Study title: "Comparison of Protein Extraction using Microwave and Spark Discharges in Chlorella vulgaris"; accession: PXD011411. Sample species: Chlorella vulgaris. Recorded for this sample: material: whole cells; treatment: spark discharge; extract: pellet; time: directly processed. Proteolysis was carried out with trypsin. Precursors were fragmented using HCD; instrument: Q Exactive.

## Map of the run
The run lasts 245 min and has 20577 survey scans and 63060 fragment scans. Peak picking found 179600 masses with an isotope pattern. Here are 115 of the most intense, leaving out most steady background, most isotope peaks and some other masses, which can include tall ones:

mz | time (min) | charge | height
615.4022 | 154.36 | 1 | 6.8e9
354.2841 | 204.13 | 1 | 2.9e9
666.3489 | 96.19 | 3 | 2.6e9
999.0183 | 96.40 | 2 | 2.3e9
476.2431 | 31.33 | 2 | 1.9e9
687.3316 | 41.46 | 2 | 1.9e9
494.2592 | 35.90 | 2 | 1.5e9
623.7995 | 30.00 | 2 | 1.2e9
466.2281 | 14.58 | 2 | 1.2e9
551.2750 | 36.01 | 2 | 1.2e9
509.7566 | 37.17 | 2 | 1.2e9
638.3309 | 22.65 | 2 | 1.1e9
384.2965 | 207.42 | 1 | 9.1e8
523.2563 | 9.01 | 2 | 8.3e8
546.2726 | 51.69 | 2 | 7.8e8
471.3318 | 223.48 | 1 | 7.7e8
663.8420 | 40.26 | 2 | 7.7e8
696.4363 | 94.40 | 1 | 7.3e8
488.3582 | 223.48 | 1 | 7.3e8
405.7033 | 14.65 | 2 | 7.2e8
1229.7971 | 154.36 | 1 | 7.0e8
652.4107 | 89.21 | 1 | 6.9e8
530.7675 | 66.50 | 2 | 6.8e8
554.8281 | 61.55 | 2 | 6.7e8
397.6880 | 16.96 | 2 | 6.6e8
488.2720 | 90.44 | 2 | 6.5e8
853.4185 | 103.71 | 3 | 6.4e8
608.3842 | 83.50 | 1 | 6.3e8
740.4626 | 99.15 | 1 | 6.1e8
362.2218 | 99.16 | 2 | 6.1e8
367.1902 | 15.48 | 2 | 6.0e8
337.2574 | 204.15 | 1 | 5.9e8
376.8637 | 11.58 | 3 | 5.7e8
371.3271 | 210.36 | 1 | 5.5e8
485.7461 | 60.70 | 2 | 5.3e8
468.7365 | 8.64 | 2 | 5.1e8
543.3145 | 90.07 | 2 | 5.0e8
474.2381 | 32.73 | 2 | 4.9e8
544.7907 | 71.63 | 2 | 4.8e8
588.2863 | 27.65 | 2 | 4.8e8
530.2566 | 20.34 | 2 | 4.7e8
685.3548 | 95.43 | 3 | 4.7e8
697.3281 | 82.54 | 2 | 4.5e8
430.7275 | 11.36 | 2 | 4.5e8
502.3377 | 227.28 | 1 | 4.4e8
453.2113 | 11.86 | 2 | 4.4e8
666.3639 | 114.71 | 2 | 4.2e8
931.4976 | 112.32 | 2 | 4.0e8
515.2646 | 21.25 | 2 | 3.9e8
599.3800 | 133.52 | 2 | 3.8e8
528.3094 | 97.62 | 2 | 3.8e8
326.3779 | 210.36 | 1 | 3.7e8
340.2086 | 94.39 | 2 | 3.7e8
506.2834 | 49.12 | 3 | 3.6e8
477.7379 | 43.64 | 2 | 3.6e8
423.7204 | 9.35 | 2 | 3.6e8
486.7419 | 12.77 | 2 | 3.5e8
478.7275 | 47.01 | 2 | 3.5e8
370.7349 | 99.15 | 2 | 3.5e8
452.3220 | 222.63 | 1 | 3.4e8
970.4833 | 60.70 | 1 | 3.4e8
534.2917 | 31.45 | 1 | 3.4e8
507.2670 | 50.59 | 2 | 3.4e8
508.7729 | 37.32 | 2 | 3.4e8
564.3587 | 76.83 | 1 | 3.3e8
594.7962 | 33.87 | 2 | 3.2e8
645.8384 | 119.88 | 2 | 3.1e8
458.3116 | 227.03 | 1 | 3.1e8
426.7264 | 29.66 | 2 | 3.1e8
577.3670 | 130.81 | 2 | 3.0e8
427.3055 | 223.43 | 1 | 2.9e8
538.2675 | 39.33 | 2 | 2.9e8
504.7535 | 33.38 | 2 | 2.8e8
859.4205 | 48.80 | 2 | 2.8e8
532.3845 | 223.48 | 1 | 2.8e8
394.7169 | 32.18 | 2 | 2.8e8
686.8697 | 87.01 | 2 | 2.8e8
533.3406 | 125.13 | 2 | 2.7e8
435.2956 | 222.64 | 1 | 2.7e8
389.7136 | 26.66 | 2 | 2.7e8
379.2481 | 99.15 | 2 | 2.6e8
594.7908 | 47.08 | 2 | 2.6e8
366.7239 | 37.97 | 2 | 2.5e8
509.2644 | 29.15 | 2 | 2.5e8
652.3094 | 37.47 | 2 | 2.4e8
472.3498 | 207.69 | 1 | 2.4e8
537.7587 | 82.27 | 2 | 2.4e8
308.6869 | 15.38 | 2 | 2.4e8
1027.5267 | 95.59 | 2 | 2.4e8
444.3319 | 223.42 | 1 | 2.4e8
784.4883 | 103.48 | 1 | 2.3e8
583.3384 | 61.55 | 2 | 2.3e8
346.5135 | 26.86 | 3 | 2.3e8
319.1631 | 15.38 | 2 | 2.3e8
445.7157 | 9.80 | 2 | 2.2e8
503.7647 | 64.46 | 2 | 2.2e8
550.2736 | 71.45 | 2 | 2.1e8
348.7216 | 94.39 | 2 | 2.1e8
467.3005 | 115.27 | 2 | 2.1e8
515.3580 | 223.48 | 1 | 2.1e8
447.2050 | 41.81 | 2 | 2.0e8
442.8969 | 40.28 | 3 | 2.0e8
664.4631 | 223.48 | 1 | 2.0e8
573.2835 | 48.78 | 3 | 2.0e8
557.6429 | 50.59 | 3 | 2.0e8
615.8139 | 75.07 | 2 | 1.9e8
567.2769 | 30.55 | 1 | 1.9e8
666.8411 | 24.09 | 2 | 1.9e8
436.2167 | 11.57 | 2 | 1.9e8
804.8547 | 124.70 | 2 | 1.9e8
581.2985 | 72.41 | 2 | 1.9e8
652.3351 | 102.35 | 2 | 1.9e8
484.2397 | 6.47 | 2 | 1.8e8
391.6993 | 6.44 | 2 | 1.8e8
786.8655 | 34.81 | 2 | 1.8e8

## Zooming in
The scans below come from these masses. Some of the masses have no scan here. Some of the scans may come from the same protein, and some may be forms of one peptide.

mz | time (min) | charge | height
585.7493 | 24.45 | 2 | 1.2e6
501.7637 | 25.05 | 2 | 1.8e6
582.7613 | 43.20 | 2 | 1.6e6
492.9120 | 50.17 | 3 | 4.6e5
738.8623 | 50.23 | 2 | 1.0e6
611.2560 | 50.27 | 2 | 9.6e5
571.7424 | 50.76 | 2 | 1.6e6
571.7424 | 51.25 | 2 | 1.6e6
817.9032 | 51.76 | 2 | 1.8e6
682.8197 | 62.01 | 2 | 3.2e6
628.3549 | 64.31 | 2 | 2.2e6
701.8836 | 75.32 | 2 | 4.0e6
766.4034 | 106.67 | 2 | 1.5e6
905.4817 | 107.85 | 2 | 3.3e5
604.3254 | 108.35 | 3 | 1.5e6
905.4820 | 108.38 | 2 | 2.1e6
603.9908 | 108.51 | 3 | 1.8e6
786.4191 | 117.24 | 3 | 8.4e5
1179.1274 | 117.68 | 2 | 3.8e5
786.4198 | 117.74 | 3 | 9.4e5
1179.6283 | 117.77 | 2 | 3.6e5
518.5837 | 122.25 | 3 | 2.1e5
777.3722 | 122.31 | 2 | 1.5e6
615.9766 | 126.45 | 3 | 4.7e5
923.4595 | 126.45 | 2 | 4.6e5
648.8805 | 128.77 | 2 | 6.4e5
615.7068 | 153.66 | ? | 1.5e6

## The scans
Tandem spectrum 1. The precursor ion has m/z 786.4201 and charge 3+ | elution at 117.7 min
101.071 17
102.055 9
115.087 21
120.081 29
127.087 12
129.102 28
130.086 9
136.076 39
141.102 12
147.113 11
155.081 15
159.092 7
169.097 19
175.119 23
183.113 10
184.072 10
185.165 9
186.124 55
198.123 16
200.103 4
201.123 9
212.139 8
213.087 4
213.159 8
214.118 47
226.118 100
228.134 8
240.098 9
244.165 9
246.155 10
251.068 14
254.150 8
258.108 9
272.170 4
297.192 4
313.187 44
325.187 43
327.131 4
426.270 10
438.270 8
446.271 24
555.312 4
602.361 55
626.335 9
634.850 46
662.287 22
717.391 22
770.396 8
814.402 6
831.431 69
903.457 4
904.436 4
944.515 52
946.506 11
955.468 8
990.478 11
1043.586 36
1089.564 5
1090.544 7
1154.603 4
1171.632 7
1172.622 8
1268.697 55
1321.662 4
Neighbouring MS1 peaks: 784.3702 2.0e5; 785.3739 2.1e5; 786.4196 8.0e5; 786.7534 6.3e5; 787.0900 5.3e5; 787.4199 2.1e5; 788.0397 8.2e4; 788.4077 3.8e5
Labelled peaks:
| m/z | ion |
|---|---|
| 226.118 | internal PQ |
| 831.431 | y_8 |
| 602.361 | y_6 |
| 1268.697 | y_12 |
| 186.124 | a_2 |
| 944.515 | y_9 |
| 214.118 | b_2 |
| 634.850 | y_12++ |
| 313.187 | b_3 |
| 325.187 | internal VPQ |
| 136.076 | imm(Y) |
| 1043.586 | y_10 |
| 446.271 | y_4 |
| 175.119 | y_1 |
| 717.391 | y_7 |
| 101.071 | imm(Q) |
| 198.123 | internal PQ-CO |
| 990.478 | b_9 |
| 246.155 | y_2 |
| 426.270 | b_4 |
| 183.113 | internal SI-H2O |
| 102.055 | imm(E) |
| 240.098 | internal EQ-H2O |
| 258.108 | internal EQ |
| 185.165 | internal VL-CO |
| 201.123 | internal SI |
| 626.335 | y_12-NH3++ |
| 228.134 | internal QV |
| 213.159 | internal VL |
| 770.396 | b_7 |
| 438.270 | internal PQVI |
| 254.150 | internal GVP |
| 1171.632 | y_11 |
| 814.402 | y_8-NH3 |
| 1089.564 | b_10 |
| 555.312 | b_5 |
| 1154.603 | y_11-NH3 |
Suggested sequence: NVVLEQSYGVPQVINDGVSIAR (99%)
From: Uncharacterized protein (D9Q98_004118, A0A9D4TRC5)

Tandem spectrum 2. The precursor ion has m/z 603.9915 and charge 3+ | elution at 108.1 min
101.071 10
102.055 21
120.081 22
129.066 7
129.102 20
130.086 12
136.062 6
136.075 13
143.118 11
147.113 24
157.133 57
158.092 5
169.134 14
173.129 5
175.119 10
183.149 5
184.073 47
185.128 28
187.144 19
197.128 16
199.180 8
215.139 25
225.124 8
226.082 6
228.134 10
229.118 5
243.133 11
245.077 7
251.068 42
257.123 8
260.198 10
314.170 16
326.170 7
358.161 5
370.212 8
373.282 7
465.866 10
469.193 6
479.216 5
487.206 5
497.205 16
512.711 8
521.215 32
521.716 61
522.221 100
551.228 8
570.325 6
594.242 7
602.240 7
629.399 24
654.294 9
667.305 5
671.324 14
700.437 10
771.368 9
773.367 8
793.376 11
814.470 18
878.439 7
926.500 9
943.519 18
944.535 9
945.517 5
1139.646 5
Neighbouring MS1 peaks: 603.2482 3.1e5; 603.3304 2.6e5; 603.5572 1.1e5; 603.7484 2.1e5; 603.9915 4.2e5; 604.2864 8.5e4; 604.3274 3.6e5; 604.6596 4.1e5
Labelled peaks:
| m/z | ion |
|---|---|
| 157.133 | a_2 |
| 185.128 | b_2 |
| 629.399 | y_6 |
| 147.113 | y_1 |
| 102.055 | imm(E) |
| 129.102 | y_1-H2O |
| 187.144 | y_3++ |
| 814.470 | y_8 |
| 943.519 | y_9 |
| 314.170 | b_3 |
| 671.324 | b_6 |
| 130.086 | y_1-NH3 |
| 101.071 | imm(Q) |
| 260.198 | y_2 |
| 700.437 | y_7 |
| 926.500 | y_9-NH3 |
| 370.212 | internal GAQL |
| 257.123 | internal GAQ |
| 373.282 | y_3 |
| 326.170 | internal PVE |
| 570.325 | y_11++ |
| 1139.646 | y_11 |
| 487.206 | internal ELED |
| 358.161 | internal LED |
Suggested sequence: AIELEDPVENAGAQLIK (99%)
From: Uncharacterized protein (D9Q98_004118, A0A9D4TRC5)

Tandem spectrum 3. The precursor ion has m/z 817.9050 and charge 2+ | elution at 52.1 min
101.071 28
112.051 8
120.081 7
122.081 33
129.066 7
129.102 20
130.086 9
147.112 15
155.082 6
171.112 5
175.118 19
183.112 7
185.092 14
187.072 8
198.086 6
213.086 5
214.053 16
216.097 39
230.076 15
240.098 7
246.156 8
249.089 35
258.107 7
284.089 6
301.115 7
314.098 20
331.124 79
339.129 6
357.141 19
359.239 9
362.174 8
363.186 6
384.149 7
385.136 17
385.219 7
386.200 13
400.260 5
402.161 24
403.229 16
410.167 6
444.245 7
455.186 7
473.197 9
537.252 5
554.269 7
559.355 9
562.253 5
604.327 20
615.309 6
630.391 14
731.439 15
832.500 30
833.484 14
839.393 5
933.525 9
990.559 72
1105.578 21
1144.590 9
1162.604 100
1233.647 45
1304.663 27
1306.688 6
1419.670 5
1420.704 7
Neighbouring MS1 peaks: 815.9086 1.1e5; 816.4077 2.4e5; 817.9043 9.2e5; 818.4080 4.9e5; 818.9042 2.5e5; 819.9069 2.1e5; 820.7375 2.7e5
Labelled peaks:
| m/z | ion |
|---|---|
| 1162.604 | y_12 |
| 331.124 | b_3 |
| 990.559 | y_10 |
| 1233.647 | y_13 |
| 216.097 | b_2 |
| 101.071 | internal AG-CO |
| 402.161 | b_4 |
| 1105.578 | y_11 |
| 314.098 | b_3-NH3 |
| 175.118 | y_1 |
| 385.136 | b_4-NH3 |
| 731.439 | y_7 |
| 230.076 | internal ND |
| 630.391 | y_6 |
| 559.355 | y_5 |
| 933.525 | y_9 |
| 473.197 | b_5 |
| 359.239 | y_3 |
| 1144.590 | y_12-H2O |
| 187.072 | internal DA |
| 246.156 | y_2 |
| 384.149 | b_4-H2O |
| 455.186 | b_5-H2O |
| 129.066 | internal AG |
| 301.115 | internal NDA |
| 258.107 | internal DAA |
| 198.086 | b_2-H2O |
Suggested sequence: TNDAAGDGTTTATVLAR (99%)
From: Uncharacterized protein (D9Q98_004118, A0A9D4TRC5)

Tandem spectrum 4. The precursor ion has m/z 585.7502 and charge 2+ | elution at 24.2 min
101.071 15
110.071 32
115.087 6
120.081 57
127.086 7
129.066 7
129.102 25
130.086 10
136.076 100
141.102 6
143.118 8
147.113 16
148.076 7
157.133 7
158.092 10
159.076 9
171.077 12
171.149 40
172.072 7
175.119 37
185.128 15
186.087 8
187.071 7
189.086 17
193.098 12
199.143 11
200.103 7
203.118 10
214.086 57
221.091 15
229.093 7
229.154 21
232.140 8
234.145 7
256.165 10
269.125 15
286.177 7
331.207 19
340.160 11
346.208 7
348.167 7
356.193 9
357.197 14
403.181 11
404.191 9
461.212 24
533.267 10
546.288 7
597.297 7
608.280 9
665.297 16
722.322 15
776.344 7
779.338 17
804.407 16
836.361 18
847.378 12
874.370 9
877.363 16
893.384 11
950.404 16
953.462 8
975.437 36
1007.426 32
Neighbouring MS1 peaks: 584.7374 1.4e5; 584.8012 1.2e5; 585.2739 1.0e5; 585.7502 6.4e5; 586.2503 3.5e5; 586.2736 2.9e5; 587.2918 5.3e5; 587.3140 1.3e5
Labelled peaks:
| m/z | ion |
|---|---|
| 136.076 | imm(Y) |
| 120.081 | imm(F) |
| 175.119 | y_1 |
| 461.212 | y_5 |
| 836.361 | y_10 |
| 779.338 | y_9 |
| 950.404 | y_12 |
| 665.297 | y_7 |
| 722.322 | y_8 |
| 221.091 | b_1 |
| 193.098 | a_1 |
| 893.384 | y_11 |
| 158.092 | y_1-NH3 |
| 404.191 | y_4 |
| 608.280 | y_6 |
| 229.093 | internal GGGG |
| 172.072 | internal GGG |
Suggested sequence: [+57.0215]-YGGGGGGFGGGDR (65%) / YGGGGGGFGGGD[+57.0215]R (5%) / something unlisted (30%)
From: Uncharacterized protein (D9Q98_001714, A0A9D4TUV5), if the peptide is right

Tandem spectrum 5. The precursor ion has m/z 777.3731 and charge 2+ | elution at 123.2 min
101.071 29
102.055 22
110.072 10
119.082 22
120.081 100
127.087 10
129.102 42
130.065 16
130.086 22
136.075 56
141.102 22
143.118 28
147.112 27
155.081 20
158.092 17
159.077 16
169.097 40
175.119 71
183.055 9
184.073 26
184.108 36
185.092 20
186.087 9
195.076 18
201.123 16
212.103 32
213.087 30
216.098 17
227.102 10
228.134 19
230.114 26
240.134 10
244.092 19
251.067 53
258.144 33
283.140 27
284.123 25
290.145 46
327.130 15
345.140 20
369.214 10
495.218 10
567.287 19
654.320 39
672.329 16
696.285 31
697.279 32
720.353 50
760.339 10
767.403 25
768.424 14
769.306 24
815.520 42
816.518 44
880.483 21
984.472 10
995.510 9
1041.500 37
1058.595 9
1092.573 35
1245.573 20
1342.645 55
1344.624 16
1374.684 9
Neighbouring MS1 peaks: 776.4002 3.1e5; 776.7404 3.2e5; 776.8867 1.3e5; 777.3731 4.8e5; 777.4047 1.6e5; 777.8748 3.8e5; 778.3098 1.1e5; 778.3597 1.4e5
Labelled peaks:
| m/z | ion |
|---|---|
| 120.081 | imm(F) |
| 175.119 | y_1 |
| 1342.645 | y_12 |
| 720.353 | y_13++ |
| 290.145 | y_2 |
| 1041.500 | y_9 |
| 184.108 | a_2 |
| 212.103 | b_2 |
| 1245.573 | y_11 |
| 195.076 | b_2-NH3 |
| 158.092 | y_1-NH3 |
| 984.472 | y_8 |
Suggested sequence: NPPGFGFITFADDR (99%)
From: Uncharacterized protein (D9Q98_001714, A0A9D4TUV5)

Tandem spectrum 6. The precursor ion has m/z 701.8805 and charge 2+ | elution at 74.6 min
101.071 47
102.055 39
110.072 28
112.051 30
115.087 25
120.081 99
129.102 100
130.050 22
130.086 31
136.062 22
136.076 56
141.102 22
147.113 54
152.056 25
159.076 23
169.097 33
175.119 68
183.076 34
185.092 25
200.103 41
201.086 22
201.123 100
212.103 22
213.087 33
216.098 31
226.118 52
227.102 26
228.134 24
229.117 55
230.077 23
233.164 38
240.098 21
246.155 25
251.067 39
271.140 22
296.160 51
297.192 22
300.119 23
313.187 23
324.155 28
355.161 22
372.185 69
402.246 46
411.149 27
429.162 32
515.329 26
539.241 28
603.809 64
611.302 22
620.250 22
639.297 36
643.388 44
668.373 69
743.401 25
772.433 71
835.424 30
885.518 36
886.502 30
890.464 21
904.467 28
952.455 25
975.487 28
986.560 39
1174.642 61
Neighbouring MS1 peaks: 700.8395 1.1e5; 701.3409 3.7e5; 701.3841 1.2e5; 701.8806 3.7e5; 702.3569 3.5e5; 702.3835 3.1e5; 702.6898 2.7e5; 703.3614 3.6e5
Labelled peaks:
| m/z | ion |
|---|---|
| 201.123 | a_2 |
| 772.433 | y_7 |
| 175.119 | y_1 |
| 1174.642 | y_11 |
| 229.117 | b_2 |
| 101.071 | imm(Q) |
| 402.246 | y_4 |
| 643.388 | y_6 |
| 986.560 | y_9 |
| 102.055 | imm(E) |
| 885.518 | y_8 |
| 515.329 | y_5 |
| 246.155 | y_2 |
| 228.134 | internal GVA |
Suggested sequence: VESTTLEQLGVAR (99%)
From: Uncharacterized protein (D9Q98_004118, A0A9D4TRC5)

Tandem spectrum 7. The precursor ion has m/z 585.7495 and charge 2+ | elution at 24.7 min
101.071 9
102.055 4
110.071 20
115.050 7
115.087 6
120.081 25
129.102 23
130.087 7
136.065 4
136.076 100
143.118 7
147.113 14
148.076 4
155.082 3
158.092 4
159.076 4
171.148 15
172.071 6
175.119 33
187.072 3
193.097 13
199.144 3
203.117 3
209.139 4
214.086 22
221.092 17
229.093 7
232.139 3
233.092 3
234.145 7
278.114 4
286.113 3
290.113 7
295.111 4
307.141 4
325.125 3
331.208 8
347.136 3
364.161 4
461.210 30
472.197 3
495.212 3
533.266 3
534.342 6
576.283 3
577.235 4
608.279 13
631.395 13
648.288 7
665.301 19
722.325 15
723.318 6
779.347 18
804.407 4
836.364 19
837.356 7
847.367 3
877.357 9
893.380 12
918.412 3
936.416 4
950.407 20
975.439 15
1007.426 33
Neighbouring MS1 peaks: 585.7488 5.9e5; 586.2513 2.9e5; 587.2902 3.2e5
Labelled peaks:
| m/z | ion |
|---|---|
| 136.076 | imm(Y) |
| 175.119 | y_1 |
| 461.210 | y_5 |
| 120.081 | imm(F) |
| 950.407 | y_12 |
| 665.301 | y_7 |
| 836.364 | y_10 |
| 779.347 | y_9 |
| 221.092 | b_1 |
| 722.325 | y_8 |
| 608.279 | y_6 |
| 193.097 | a_1 |
| 893.380 | y_11 |
| 229.093 | internal GGGG |
| 115.050 | internal GG |
| 172.071 | internal GGG |
| 278.114 | b_2 |
| 577.235 | precursor-NH3++ |
| 158.092 | y_1-NH3 |
| 307.141 | a_3 |
Suggested sequence: [+57.0215]-YGGGGGGFGGGDR (60%) / YGGGGGGFGGGD[+57.0215]R (5%) / something unlisted (35%)
From: Uncharacterized protein (D9Q98_001714, A0A9D4TUV5), if the peptide is right

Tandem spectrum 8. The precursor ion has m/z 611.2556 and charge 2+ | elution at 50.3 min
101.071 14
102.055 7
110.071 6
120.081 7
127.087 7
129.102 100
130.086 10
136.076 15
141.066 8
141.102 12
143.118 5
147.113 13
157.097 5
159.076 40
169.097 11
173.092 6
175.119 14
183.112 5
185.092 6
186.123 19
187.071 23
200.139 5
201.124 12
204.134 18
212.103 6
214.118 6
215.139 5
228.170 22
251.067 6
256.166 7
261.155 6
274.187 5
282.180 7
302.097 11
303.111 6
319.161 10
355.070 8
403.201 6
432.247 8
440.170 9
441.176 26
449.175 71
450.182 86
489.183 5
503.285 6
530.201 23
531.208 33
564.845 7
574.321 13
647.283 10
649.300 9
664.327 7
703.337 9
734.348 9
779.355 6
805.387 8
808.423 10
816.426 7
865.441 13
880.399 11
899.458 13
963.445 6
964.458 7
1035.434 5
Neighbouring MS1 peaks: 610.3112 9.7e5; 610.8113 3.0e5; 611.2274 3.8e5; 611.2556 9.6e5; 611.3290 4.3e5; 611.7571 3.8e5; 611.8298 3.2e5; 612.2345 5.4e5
Labelled peaks:
| m/z | ion |
|---|---|
| 129.102 | y_1-H2O |
| 159.076 | a_2 |
| 187.071 | b_2 |
| 186.123 | y_2-H2O |
| 204.134 | y_2 |
| 147.113 | y_1 |
| 574.321 | y_6 |
| 302.097 | b_3 |
| 130.086 | y_1-NH3 |
| 319.161 | y_3 |
| 734.348 | y_7 |
| 432.247 | y_4 |
| 805.387 | y_8 |
| 256.166 | internal AAL |
| 503.285 | y_5 |
| 403.201 | y_8++ |
| 303.111 | internal AC[+57.0215]A |
| 1035.434 | y_10 |
Suggested sequence: DADDAC[+57.0215]AALDGK (99%)
From: Uncharacterized protein (D9Q98_001714, A0A9D4TUV5)

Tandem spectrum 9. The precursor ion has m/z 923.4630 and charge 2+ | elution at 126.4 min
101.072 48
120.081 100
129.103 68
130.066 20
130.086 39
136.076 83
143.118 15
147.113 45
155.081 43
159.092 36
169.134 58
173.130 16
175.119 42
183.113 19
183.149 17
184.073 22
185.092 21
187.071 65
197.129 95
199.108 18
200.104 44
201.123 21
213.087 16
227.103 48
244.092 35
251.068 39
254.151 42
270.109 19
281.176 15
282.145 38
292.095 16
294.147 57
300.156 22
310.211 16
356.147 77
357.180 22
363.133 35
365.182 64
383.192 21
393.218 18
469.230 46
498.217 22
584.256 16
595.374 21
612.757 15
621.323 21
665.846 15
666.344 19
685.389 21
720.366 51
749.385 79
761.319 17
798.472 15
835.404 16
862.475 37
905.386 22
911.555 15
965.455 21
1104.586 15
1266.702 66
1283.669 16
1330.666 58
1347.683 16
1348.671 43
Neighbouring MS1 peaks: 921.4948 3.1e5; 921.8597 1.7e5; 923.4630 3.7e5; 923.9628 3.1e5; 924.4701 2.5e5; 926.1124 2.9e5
Labelled peaks:
| m/z | ion |
|---|---|
| 749.385 | y_7 |
| 356.147 | internal PEE |
| 129.103 | y_1-H2O |
| 187.071 | b_2 |
| 1330.666 | y_12 |
| 294.147 | y_2 |
| 469.230 | internal PEEL |
| 147.113 | y_1 |
| 130.086 | y_1-NH3 |
| 282.145 | b_3-H2O |
| 862.475 | y_8 |
| 244.092 | internal GAD |
| 498.217 | b_5-H2O |
| 300.156 | b_3 |
| 621.323 | y_5 |
| 383.192 | b_4-H2O |
| 685.389 | y_7-CH4SO |
| 666.344 | y_12++ 13C |
| 393.218 | y_3 |
| 911.555 | y_9-CH4SO |
| 798.472 | y_8-CH4SO |
| 1104.586 | y_10 |
| 665.846 | y_12++ |
Suggested sequence: EGLTDPEELIGADIVM[+15.9949]K (99%)
From: Uncharacterized protein (D9Q98_004118, A0A9D4TRC5)

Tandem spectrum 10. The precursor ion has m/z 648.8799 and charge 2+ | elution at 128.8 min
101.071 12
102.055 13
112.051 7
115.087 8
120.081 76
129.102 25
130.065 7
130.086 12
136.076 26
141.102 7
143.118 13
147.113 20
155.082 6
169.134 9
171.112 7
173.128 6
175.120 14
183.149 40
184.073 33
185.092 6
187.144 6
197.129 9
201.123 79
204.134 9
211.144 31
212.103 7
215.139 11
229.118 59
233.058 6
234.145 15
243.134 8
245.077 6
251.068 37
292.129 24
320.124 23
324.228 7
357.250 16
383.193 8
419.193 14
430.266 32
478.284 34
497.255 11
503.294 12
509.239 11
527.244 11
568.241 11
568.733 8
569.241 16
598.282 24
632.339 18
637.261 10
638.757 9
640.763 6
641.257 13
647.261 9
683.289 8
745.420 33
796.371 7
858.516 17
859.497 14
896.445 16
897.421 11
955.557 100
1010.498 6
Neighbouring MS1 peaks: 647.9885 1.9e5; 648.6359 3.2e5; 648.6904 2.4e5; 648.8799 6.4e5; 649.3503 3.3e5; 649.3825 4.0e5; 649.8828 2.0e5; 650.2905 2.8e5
Labelled peaks:
| m/z | ion |
|---|---|
| 955.557 | y_8 |
| 201.123 | a_2 |
| 229.118 | b_2 |
| 478.284 | y_8++ |
| 745.420 | y_6 |
| 632.339 | y_5 |
| 858.516 | y_7 |
| 175.120 | y_1 |
| 102.055 | imm(E) |
| 503.294 | y_4 |
| 101.071 | imm(Q) |
| 324.228 | internal IIP |
Suggested sequence: DIIPLLEQVTR (99%)
From: Uncharacterized protein (D9Q98_004118, A0A9D4TRC5)

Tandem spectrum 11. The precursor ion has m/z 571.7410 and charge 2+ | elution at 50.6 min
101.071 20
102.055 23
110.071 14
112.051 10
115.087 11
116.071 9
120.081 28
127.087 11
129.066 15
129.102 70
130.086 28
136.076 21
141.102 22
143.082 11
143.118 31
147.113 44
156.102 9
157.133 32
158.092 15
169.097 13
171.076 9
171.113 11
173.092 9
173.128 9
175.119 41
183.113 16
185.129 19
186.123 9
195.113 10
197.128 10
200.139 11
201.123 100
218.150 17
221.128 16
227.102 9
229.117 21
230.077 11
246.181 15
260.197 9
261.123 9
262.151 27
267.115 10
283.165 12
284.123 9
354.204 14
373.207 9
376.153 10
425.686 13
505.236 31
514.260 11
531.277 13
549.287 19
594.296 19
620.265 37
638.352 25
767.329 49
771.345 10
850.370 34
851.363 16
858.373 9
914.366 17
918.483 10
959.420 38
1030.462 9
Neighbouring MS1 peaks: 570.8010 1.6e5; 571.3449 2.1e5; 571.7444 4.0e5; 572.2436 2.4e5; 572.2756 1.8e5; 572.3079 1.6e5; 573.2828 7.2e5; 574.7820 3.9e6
Labelled peaks:
| m/z | ion |
|---|---|
| 201.123 | a_2 |
| 767.329 | y_6 |
| 175.119 | y_1 |
| 620.265 | y_5 |
| 850.370 | y_7-CH4SO |
| 505.236 | y_4 |
| 120.081 | imm(F) |
| 262.151 | y_2 |
| 102.055 | imm(E) |
| 229.117 | b_2 |
| 914.366 | y_7 |
| 158.092 | y_1-NH3 |
| 376.153 | b_3 |
Suggested sequence: DIM[+15.9949]FDNESR (99%)
From: Uncharacterized protein (D9Q98_004118, A0A9D4TRC5)

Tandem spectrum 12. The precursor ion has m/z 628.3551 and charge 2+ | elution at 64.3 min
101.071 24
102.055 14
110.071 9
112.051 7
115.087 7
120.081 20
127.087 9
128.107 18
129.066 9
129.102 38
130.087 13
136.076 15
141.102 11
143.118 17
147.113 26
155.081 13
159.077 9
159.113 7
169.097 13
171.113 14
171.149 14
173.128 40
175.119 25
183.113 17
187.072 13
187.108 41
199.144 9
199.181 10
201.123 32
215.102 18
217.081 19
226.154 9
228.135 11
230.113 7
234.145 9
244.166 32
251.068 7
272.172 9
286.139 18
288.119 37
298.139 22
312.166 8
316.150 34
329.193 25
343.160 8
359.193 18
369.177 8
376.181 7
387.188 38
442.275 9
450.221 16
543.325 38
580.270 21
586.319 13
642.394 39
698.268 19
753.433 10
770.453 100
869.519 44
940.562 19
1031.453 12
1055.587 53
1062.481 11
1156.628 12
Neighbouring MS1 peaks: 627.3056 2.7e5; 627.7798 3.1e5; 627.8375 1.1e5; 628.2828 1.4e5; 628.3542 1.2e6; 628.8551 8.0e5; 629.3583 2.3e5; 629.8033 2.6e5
Labelled peaks:
| m/z | ion |
|---|---|
| 770.453 | y_7 |
| 1055.587 | y_10 |
| 869.519 | y_8 |
| 173.128 | a_2 |
| 642.394 | y_6 |
| 387.188 | b_4 |
| 543.325 | y_5 |
| 288.119 | internal TDA |
| 316.150 | b_3 |
| 201.123 | b_2 |
| 329.193 | y_3 |
| 175.119 | y_1 |
| 101.071 | imm(Q) |
| 298.139 | b_3-H2O |
| 940.562 | y_9 |
| 217.081 | internal TD |
| 286.139 | internal DAV |
| 359.193 | a_4 |
| 143.118 | internal AV-CO |
| 183.113 | b_2-H2O |
| 171.113 | internal AV |
| 155.081 | internal GP |
| 187.072 | internal DA |
| 1156.628 | y_11 |
| 228.135 | internal VQ |
| 753.433 | y_7-NH3 |
| 442.275 | y_4 |
| 159.077 | internal DA-CO |
| 272.172 | y_2 |
| 127.087 | internal GP-CO |
| 369.177 | b_4-H2O |
| 312.166 | y_3-NH3 |
Suggested sequence: VTDAVQVTLGPR (99%)
From: Uncharacterized protein (D9Q98_004118, A0A9D4TRC5)

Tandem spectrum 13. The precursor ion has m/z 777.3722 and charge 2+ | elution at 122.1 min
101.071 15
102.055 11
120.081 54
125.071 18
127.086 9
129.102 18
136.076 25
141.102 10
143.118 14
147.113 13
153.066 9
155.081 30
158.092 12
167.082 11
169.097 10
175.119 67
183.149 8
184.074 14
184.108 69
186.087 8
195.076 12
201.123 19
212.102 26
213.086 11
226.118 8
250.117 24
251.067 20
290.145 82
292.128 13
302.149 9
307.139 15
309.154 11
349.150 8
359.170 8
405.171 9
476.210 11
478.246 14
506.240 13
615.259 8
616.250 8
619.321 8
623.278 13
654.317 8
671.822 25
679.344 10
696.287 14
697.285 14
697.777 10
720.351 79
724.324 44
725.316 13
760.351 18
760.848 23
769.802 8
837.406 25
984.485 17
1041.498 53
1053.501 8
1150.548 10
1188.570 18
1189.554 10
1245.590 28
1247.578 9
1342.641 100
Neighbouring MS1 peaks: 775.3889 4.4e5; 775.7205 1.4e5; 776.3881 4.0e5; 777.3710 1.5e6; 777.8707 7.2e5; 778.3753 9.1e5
The same precursor as scan 5. Shared peaks include scan 5's b_2, y_1, y_2, y_8, y_9, y_11, y_12 and y_13++.
Labelled peaks:
| m/z | ion |
|---|---|
| 1342.641 | y_12 |
| 290.145 | y_2 |
| 720.351 | y_13++ |
| 184.108 | a_2 |
| 175.119 | y_1 |
| 120.081 | imm(F) |
| 1041.498 | y_9 |
| 724.324 | y_6 |
| 155.081 | internal PG |
| 1245.590 | y_11 |
| 212.102 | b_2 |
| 837.406 | y_7 |
| 671.822 | y_12++ |
| 1188.570 | y_10 |
| 984.485 | y_8 |
| 623.278 | y_5 |
| 506.240 | internal PGFGF |
| 292.128 | b_3-NH3 |
| 195.076 | b_2-NH3 |
| 158.092 | y_1-NH3 |
| 476.210 | y_4 |
| 309.154 | b_3 |
| 405.171 | y_3 |
| 302.149 | internal PGF |
| 127.086 | internal PG-CO |
| 1247.578 | b_12-NH3 |
| 619.321 | internal PGFGFI |
| 349.150 | b_4-NH3 |
| 359.170 | internal PGFG |
Suggested sequence: NPPGFGFITFADDR (99%)
From: Uncharacterized protein (D9Q98_001714, A0A9D4TUV5)

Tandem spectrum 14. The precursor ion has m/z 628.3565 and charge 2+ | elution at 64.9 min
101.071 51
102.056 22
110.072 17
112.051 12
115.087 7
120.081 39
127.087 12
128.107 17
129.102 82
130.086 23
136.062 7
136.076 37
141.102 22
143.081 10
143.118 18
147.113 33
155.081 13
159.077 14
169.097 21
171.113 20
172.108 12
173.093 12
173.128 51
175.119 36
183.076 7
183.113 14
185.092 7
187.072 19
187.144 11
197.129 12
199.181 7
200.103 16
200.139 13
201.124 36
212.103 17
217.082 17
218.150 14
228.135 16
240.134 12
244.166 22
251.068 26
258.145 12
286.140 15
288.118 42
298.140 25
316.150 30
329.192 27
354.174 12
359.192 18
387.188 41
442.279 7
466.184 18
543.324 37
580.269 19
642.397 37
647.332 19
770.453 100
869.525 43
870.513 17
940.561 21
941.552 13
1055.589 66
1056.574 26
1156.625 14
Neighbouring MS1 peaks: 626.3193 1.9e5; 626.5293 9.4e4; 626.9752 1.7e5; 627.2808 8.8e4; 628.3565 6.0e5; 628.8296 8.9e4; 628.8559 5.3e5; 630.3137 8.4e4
The same precursor as scan 12. Shared peaks include that scan's y_4, y_5, y_6, y_7, y_8, y_9, y_10 and y_11.
Labelled peaks:
| m/z | ion |
|---|---|
| 770.453 | y_7 |
| 1055.589 | y_10 |
| 101.071 | imm(Q) |
| 173.128 | a_2 |
| 869.525 | y_8 |
| 288.118 | internal TDA |
| 387.188 | b_4 |
| 642.397 | y_6 |
| 543.324 | y_5 |
| 175.119 | y_1 |
| 201.124 | b_2 |
| 316.150 | b_3 |
| 329.192 | y_3 |
| 298.140 | b_3-H2O |
| 940.561 | y_9 |
| 359.192 | a_4 |
| 286.140 | internal DAV |
| 1156.625 | y_11 |
| 183.113 | b_2-H2O |
| 442.279 | y_4 |
Suggested sequence: VTDAVQVTLGPR (99%)
From: Uncharacterized protein (D9Q98_004118, A0A9D4TRC5)

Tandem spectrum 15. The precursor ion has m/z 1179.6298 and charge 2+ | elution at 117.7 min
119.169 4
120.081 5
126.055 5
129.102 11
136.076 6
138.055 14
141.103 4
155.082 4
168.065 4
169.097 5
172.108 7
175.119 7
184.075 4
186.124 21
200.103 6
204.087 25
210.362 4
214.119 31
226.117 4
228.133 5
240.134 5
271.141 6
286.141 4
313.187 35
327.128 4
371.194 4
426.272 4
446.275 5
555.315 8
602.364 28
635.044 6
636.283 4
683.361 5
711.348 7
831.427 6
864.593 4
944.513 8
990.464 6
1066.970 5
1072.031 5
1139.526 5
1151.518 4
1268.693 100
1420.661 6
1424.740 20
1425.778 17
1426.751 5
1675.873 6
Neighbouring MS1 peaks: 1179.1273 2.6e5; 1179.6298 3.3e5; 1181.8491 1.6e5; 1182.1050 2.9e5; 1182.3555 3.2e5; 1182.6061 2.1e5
Labelled peaks:
| m/z | ion |
|---|---|
| 1268.693 | y_12 |
| 313.187 | b_3 |
| 214.119 | b_2 |
| 602.364 | y_6 |
| 186.124 | a_2 |
| 555.315 | b_5 |
| 944.513 | y_9 |
| 175.119 | y_1 |
| 831.427 | y_8 |
| 136.076 | imm(Y) |
| 228.133 | internal QV |
| 446.275 | y_4 |
| 683.361 | b_6 |
| 226.117 | internal PQ |
| 371.194 | internal LEQ |
| 426.272 | b_4 |
Suggested sequence: NVVLEQSYGVPQVINDGVSIAR via the M+1 peak (99%)
From: Uncharacterized protein (D9Q98_004118, A0A9D4TRC5)

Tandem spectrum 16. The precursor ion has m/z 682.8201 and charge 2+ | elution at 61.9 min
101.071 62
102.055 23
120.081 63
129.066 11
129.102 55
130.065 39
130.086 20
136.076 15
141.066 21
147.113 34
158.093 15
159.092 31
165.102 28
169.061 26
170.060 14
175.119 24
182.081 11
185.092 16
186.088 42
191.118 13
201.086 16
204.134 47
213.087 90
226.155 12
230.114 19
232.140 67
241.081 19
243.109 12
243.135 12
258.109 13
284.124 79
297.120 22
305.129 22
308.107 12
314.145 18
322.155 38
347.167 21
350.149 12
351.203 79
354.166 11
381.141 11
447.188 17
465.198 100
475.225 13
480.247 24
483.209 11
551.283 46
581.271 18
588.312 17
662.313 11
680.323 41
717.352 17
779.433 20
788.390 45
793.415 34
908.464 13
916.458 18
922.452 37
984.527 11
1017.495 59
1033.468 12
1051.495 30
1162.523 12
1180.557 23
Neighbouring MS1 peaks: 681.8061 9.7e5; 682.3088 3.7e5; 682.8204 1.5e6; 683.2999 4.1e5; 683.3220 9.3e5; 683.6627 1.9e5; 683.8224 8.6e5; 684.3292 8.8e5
Labelled peaks:
| m/z | ion |
|---|---|
| 351.203 | y_3 |
| 120.081 | imm(F) |
| 101.071 | imm(Q) |
| 129.102 | y_1-H2O |
| 204.134 | y_2 |
| 551.283 | y_5 |
| 186.088 | b_2 |
| 680.323 | y_6 |
| 922.452 | y_8 |
| 147.113 | y_1 |
| 793.415 | y_7 |
| 1051.495 | y_9 |
| 169.061 | b_2-NH3 |
| 480.247 | y_4 |
| 102.055 | imm(E) |
| 297.120 | b_3-NH3 |
| 130.086 | y_1-NH3 |
| 314.145 | b_3 |
| 581.271 | y_10-H2O++ |
| 158.093 | a_2 |
| 1162.523 | y_10-NH3 |
| 662.313 | y_6-H2O |
Suggested sequence: ANQEELEAEFGK (99%)
From: Uncharacterized protein (D9Q98_001714, A0A9D4TUV5)

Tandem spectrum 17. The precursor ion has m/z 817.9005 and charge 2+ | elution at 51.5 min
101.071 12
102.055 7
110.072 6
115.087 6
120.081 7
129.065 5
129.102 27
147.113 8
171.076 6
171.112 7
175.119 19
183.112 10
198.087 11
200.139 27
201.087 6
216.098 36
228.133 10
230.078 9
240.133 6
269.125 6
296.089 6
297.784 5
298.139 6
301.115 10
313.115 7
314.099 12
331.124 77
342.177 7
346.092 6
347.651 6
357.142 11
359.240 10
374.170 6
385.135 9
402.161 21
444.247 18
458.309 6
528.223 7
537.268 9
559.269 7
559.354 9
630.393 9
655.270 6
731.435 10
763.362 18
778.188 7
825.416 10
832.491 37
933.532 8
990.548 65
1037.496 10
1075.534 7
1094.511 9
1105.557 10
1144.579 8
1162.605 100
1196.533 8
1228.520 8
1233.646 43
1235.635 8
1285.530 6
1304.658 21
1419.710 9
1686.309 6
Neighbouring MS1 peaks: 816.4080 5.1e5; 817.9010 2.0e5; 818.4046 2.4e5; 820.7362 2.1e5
Same precursor as scan 3. Recurring here: scan 3's y_3, y_5, y_6, y_7, y_9, y_10, y_12 and y_13.
Labelled peaks:
| m/z | ion |
|---|---|
| 1162.605 | y_12 |
| 331.124 | b_3 |
| 990.548 | y_10 |
| 1233.646 | y_13 |
| 832.491 | y_8 |
| 216.098 | b_2 |
| 402.161 | b_4 |
| 175.119 | y_1 |
| 101.071 | internal AG-CO |
| 314.099 | b_3-NH3 |
| 198.087 | b_2-H2O |
| 359.240 | y_3 |
| 731.435 | y_7 |
| 301.115 | internal NDA |
| 1419.710 | y_15 |
| 230.078 | internal ND |
| 559.354 | y_5 |
| 385.135 | b_4-NH3 |
| 630.393 | y_6 |
| 1144.579 | y_12-H2O |
| 933.532 | y_9 |
| 313.115 | b_3-H2O |
| 374.170 | a_4 |
| 458.309 | y_4 |
| 129.065 | internal AG |
Suggested sequence: TNDAAGDGTTTATVLAR (99%)
From: Uncharacterized protein (D9Q98_004118, A0A9D4TRC5)

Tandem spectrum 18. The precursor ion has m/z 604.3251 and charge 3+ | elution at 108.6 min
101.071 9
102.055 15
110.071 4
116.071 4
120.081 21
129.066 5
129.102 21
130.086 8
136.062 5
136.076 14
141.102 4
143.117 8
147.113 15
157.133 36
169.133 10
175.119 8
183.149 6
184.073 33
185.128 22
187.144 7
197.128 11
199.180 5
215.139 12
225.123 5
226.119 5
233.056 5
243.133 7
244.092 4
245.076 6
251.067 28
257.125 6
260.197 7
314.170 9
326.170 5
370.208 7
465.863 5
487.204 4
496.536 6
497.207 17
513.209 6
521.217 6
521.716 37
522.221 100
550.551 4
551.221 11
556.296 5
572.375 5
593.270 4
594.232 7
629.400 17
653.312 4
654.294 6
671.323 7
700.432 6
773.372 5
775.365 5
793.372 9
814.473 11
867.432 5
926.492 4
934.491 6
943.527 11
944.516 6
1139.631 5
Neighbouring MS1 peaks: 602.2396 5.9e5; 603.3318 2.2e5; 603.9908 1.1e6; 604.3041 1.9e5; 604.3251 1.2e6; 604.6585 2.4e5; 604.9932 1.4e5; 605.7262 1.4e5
Labelled peaks:
| m/z | ion |
|---|---|
| 157.133 | a_2 |
| 185.128 | b_2 |
| 129.102 | y_1-H2O |
| 629.400 | y_6 |
| 147.113 | y_1 |
| 102.055 | imm(E) |
| 943.527 | y_9 |
| 814.473 | y_8 |
| 314.170 | b_3 |
| 101.071 | imm(Q) |
| 130.086 | y_1-NH3 |
| 671.323 | b_6 |
| 187.144 | y_3++ |
| 260.197 | y_2 |
| 370.208 | internal GAQL |
| 257.125 | internal GAQ |
| 700.432 | y_7 |
| 326.170 | internal PVE |
| 1139.631 | y_11 |
| 572.375 | y_5 |
| 556.296 | b_5 |
| 867.432 | b_8 |
| 487.204 | internal ELED |
| 926.492 | y_9-NH3 |
| 653.312 | b_6-H2O |
Suggested sequence: AIELEDPVENAGAQLIK via the M+1 peak (99%)
From: Uncharacterized protein (D9Q98_004118, A0A9D4TRC5)

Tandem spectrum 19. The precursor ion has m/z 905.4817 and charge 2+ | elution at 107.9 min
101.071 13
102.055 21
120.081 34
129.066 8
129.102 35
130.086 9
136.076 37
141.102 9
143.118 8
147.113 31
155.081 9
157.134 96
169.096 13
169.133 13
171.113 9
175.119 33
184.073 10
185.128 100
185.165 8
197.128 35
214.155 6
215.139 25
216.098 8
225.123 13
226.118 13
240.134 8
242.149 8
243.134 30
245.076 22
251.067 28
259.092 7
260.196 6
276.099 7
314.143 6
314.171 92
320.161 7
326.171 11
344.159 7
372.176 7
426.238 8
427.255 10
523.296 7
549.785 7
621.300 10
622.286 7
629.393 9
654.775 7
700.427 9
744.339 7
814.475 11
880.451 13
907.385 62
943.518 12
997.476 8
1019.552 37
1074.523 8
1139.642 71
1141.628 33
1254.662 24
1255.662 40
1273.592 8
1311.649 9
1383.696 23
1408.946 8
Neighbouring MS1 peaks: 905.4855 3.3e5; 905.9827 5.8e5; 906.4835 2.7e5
The same neutral mass as scan 2, in a different charge state and at about the same time. The peaks in common include that scan's b_3, y_1, y_2, y_6, y_7, y_8, y_9 and y_11.
Labelled peaks:
| m/z | ion |
|---|---|
| 185.128 | b_2 |
| 157.134 | a_2 |
| 314.171 | b_3 |
| 1139.642 | y_11 |
| 129.102 | y_1-H2O |
| 147.113 | y_1 |
| 1254.662 | y_12 |
| 1383.696 | y_13 |
| 102.055 | imm(E) |
| 101.071 | imm(Q) |
| 943.518 | y_9 |
| 814.475 | y_8 |
| 326.171 | internal PVE |
| 427.255 | b_4 |
| 629.393 | y_6 |
| 130.086 | y_1-NH3 |
| 700.427 | y_7 |
| 372.176 | internal ELE |
| 314.143 | internal NAGA |
| 260.196 | y_2 |
Suggested sequence: AIELEDPVENAGAQLIK (99%)
From: Uncharacterized protein (D9Q98_004118, A0A9D4TRC5)

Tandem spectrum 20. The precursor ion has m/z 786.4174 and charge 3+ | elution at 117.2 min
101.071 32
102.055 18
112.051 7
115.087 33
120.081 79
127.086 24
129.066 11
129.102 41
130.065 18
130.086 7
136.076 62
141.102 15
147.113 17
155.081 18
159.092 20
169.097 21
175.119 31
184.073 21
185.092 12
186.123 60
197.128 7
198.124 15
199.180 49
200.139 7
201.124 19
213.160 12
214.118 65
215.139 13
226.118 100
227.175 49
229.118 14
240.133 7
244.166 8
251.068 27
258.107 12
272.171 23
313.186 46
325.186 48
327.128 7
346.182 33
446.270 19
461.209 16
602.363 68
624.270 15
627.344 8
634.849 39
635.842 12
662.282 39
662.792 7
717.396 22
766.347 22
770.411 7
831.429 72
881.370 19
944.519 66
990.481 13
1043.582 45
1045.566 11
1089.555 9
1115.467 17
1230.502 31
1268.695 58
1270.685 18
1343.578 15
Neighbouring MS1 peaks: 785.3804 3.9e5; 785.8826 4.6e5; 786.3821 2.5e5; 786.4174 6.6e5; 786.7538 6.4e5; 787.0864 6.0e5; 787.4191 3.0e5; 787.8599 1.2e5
The same precursor as scan 1. Recurring here: that scan's y_4, y_6, y_7, y_8, y_9, y_10, y_12 and y_12++.
Labelled peaks:
| m/z | ion |
|---|---|
| 831.429 | y_8 |
| 602.363 | y_6 |
| 944.519 | y_9 |
| 214.118 | b_2 |
| 136.076 | imm(Y) |
| 186.123 | a_2 |
| 1268.695 | y_12 |
| 325.186 | internal VPQ |
| 313.186 | b_3 |
| 1043.582 | y_10 |
| 634.849 | y_12++ |
| 101.071 | imm(Q) |
| 175.119 | y_1 |
| 717.396 | y_7 |
| 446.270 | y_4 |
| 102.055 | imm(E) |
| 990.481 | b_9 |
| 1089.555 | b_10 |
| 770.411 | b_7 |
Suggested sequence: NVVLEQSYGVPQVINDGVSIAR (99%)
From: Uncharacterized protein (D9Q98_004118, A0A9D4TRC5)

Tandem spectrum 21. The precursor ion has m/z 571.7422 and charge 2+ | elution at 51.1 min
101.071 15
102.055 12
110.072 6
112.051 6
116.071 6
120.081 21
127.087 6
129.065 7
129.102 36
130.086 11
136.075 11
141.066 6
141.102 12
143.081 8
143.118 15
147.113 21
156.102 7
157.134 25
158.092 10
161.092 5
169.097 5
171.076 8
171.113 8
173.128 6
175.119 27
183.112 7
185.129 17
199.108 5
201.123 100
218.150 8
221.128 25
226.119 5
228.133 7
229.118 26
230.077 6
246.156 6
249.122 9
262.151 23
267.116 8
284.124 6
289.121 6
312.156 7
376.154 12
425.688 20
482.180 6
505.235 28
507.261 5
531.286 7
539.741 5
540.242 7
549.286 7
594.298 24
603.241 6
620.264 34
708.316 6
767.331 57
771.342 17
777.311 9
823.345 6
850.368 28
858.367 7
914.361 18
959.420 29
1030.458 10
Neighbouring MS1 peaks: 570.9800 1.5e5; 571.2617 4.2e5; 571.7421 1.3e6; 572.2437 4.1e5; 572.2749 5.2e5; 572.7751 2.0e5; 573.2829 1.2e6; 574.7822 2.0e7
The same precursor as scan 11. Recurring here: scan 11's b_2, b_3, y_1, y_2, y_4, y_5, y_6 and y_7.
Labelled peaks:
| m/z | ion |
|---|---|
| 201.123 | a_2 |
| 767.331 | y_6 |
| 620.264 | y_5 |
| 850.368 | y_7-CH4SO |
| 505.235 | y_4 |
| 175.119 | y_1 |
| 229.118 | b_2 |
| 262.151 | y_2 |
| 120.081 | imm(F) |
| 914.361 | y_7 |
| 102.055 | imm(E) |
| 376.154 | b_3 |
| 158.092 | y_1-NH3 |
| 312.156 | b_3-CH4SO |
| 540.242 | precursor-CH4SO++ 13C |
| 603.241 | y_5-NH3 |
| 539.741 | precursor-CH4SO++ |
Suggested sequence: DIM[+15.9949]FDNESR (99%)
From: Uncharacterized protein (D9Q98_004118, A0A9D4TRC5)

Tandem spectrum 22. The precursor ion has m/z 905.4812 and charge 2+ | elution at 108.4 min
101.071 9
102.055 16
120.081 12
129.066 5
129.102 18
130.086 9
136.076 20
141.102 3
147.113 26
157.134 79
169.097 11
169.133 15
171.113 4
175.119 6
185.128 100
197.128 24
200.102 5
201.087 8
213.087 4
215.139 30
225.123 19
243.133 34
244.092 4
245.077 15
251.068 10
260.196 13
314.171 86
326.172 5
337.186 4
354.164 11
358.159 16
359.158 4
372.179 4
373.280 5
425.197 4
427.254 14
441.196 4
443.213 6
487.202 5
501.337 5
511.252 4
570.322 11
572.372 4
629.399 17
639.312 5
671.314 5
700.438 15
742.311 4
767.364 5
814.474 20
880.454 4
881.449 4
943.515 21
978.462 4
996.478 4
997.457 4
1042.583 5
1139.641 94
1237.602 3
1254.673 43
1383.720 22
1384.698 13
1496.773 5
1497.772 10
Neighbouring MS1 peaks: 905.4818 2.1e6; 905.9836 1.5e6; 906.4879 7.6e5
The same precursor as scan 19. Shared peaks include that scan's y_2, y_6, y_7, y_8, y_9, y_11, y_12 and y_13.
Labelled peaks:
| m/z | ion |
|---|---|
| 185.128 | b_2 |
| 1139.641 | y_11 |
| 314.171 | b_3 |
| 157.134 | a_2 |
| 1254.673 | y_12 |
| 243.133 | internal IE |
| 215.139 | internal IE-CO |
| 147.113 | y_1 |
| 197.128 | internal PV |
| 1383.720 | y_13 |
| 943.515 | y_9 |
| 814.474 | y_8 |
| 225.123 | internal IE-H2O |
| 129.102 | y_1-H2O |
| 629.399 | y_6 |
| 358.159 | internal LED |
| 102.055 | imm(E) |
| 700.438 | y_7 |
| 169.133 | internal PV-CO |
| 245.077 | internal ED |
| 427.254 | b_4 |
| 260.196 | y_2 |
| 570.322 | y_11++ |
| 130.086 | y_1-NH3 |
| 101.071 | imm(Q) |
| 501.337 | y_4 |
| 671.314 | b_6 |
| 1496.773 | y_14 |
| 1042.583 | y_10 |
| 129.066 | internal AG |
| 326.172 | internal PVE |
| 200.102 | internal AQ |
| 373.280 | y_3 |
| 487.202 | internal ELED |
| 441.196 | internal EDPV |
| 213.087 | internal DP |
| 511.252 | internal PVENA |
| 996.478 | b_9 |
| 978.462 | b_9-H2O |
| 572.372 | y_5 |
| 244.092 | internal EN |
Suggested sequence: AIELEDPVENAGAQLIK (99%)
From: Uncharacterized protein (D9Q98_004118, A0A9D4TRC5)

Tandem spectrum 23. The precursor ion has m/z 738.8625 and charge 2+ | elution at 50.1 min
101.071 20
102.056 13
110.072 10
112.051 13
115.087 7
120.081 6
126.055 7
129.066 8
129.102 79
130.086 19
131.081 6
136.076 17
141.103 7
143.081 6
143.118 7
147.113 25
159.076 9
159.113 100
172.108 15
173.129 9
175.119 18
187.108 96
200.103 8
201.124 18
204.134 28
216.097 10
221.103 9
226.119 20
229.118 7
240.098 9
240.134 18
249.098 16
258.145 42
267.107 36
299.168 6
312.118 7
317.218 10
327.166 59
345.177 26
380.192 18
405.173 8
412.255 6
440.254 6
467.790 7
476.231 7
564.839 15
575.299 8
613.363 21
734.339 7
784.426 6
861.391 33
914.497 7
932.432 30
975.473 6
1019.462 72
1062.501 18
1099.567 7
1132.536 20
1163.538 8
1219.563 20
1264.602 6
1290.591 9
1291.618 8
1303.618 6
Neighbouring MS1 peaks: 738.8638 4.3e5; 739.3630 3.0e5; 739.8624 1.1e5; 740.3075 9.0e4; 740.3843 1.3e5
Labelled peaks:
| m/z | ion |
|---|---|
| 159.113 | a_2 |
| 187.108 | b_2 |
| 129.102 | y_1-H2O |
| 1019.462 | y_10 |
| 327.166 | b_4-H2O |
| 258.145 | b_3 |
| 861.391 | y_8 |
| 932.432 | y_9 |
| 204.134 | y_2 |
| 345.177 | b_4 |
| 147.113 | y_1 |
| 101.071 | internal AG-CO |
| 130.086 | y_1-NH3 |
| 240.134 | b_3-H2O |
| 201.124 | internal SI |
| 102.056 | imm(E) |
| 317.218 | y_3 |
| 216.097 | internal SAG |
| 173.129 | internal SI-CO |
| 159.076 | internal AS |
| 129.066 | internal AG |
| 575.299 | y_5 |
| 440.254 | b_5-H2O |
| 131.081 | internal AS-CO |
Suggested sequence: SVASISAGNDEEIGK (99%)
From: Uncharacterized protein (D9Q98_004118, A0A9D4TRC5)

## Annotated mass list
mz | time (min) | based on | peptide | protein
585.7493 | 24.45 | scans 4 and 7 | [+57.0215]-YGGGGGGFGGGDR (uncertain) | Uncharacterized protein (A0A9D4TUV5), if the peptide is right
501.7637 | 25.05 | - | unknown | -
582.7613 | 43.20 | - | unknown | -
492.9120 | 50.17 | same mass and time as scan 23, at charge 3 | SVASISAGNDEEIGK | Uncharacterized protein (A0A9D4TRC5)
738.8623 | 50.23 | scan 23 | SVASISAGNDEEIGK | Uncharacterized protein (A0A9D4TRC5)
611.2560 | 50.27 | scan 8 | DADDAC[+57.0215]AALDGK | Uncharacterized protein (A0A9D4TUV5)
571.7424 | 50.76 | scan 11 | DIM[+15.9949]FDNESR | Uncharacterized protein (A0A9D4TRC5)
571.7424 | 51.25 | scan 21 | DIM[+15.9949]FDNESR | Uncharacterized protein (A0A9D4TRC5)
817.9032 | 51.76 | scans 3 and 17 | TNDAAGDGTTTATVLAR | Uncharacterized protein (A0A9D4TRC5)
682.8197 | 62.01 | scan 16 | ANQEELEAEFGK | Uncharacterized protein (A0A9D4TUV5)
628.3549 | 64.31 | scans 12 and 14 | VTDAVQVTLGPR | Uncharacterized protein (A0A9D4TRC5)
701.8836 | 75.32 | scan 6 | VESTTLEQLGVAR | Uncharacterized protein (A0A9D4TRC5)
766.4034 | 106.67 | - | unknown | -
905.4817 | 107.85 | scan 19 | AIELEDPVENAGAQLIK | Uncharacterized protein (A0A9D4TRC5)
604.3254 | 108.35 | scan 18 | AIELEDPVENAGAQLIK via the M+1 peak | Uncharacterized protein (A0A9D4TRC5)
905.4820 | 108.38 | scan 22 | AIELEDPVENAGAQLIK | Uncharacterized protein (A0A9D4TRC5)
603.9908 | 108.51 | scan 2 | AIELEDPVENAGAQLIK | Uncharacterized protein (A0A9D4TRC5)
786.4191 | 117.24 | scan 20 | NVVLEQSYGVPQVINDGVSIAR | Uncharacterized protein (A0A9D4TRC5)
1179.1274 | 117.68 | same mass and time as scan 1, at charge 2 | NVVLEQSYGVPQVINDGVSIAR | Uncharacterized protein (A0A9D4TRC5)
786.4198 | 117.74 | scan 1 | NVVLEQSYGVPQVINDGVSIAR | Uncharacterized protein (A0A9D4TRC5)
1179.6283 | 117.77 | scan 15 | NVVLEQSYGVPQVINDGVSIAR via the M+1 peak | Uncharacterized protein (A0A9D4TRC5)
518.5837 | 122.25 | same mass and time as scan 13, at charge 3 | NPPGFGFITFADDR | Uncharacterized protein (A0A9D4TUV5)
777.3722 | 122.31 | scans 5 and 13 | NPPGFGFITFADDR | Uncharacterized protein (A0A9D4TUV5)
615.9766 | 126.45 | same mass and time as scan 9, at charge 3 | EGLTDPEELIGADIVM[+15.9949]K | Uncharacterized protein (A0A9D4TRC5)
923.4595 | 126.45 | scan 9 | EGLTDPEELIGADIVM[+15.9949]K | Uncharacterized protein (A0A9D4TRC5)
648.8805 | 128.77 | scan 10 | DIIPLLEQVTR | Uncharacterized protein (A0A9D4TRC5)
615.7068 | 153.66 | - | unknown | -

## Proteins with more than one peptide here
- Scans 1, 2, 3, 6, 9, 10, 11, 12, 14, 15, 17, 18, 19, 20, 21, 22 and 23: 9 peptides of Uncharacterized protein (D9Q98_004118, A0A9D4TRC5). These scans cover residues 35-43, 53-64, 67-105, 111-127, 176-190, 262-272, 339-351 and 461-477 of its 578 residues.
- Scans 5, 8, 13 and 16: 3 peptides of Uncharacterized protein (D9Q98_001714, A0A9D4TUV5). These scans cover residues 16-27 and 39-64 of its 228 residues. Scans 4 and 7 may belong here too.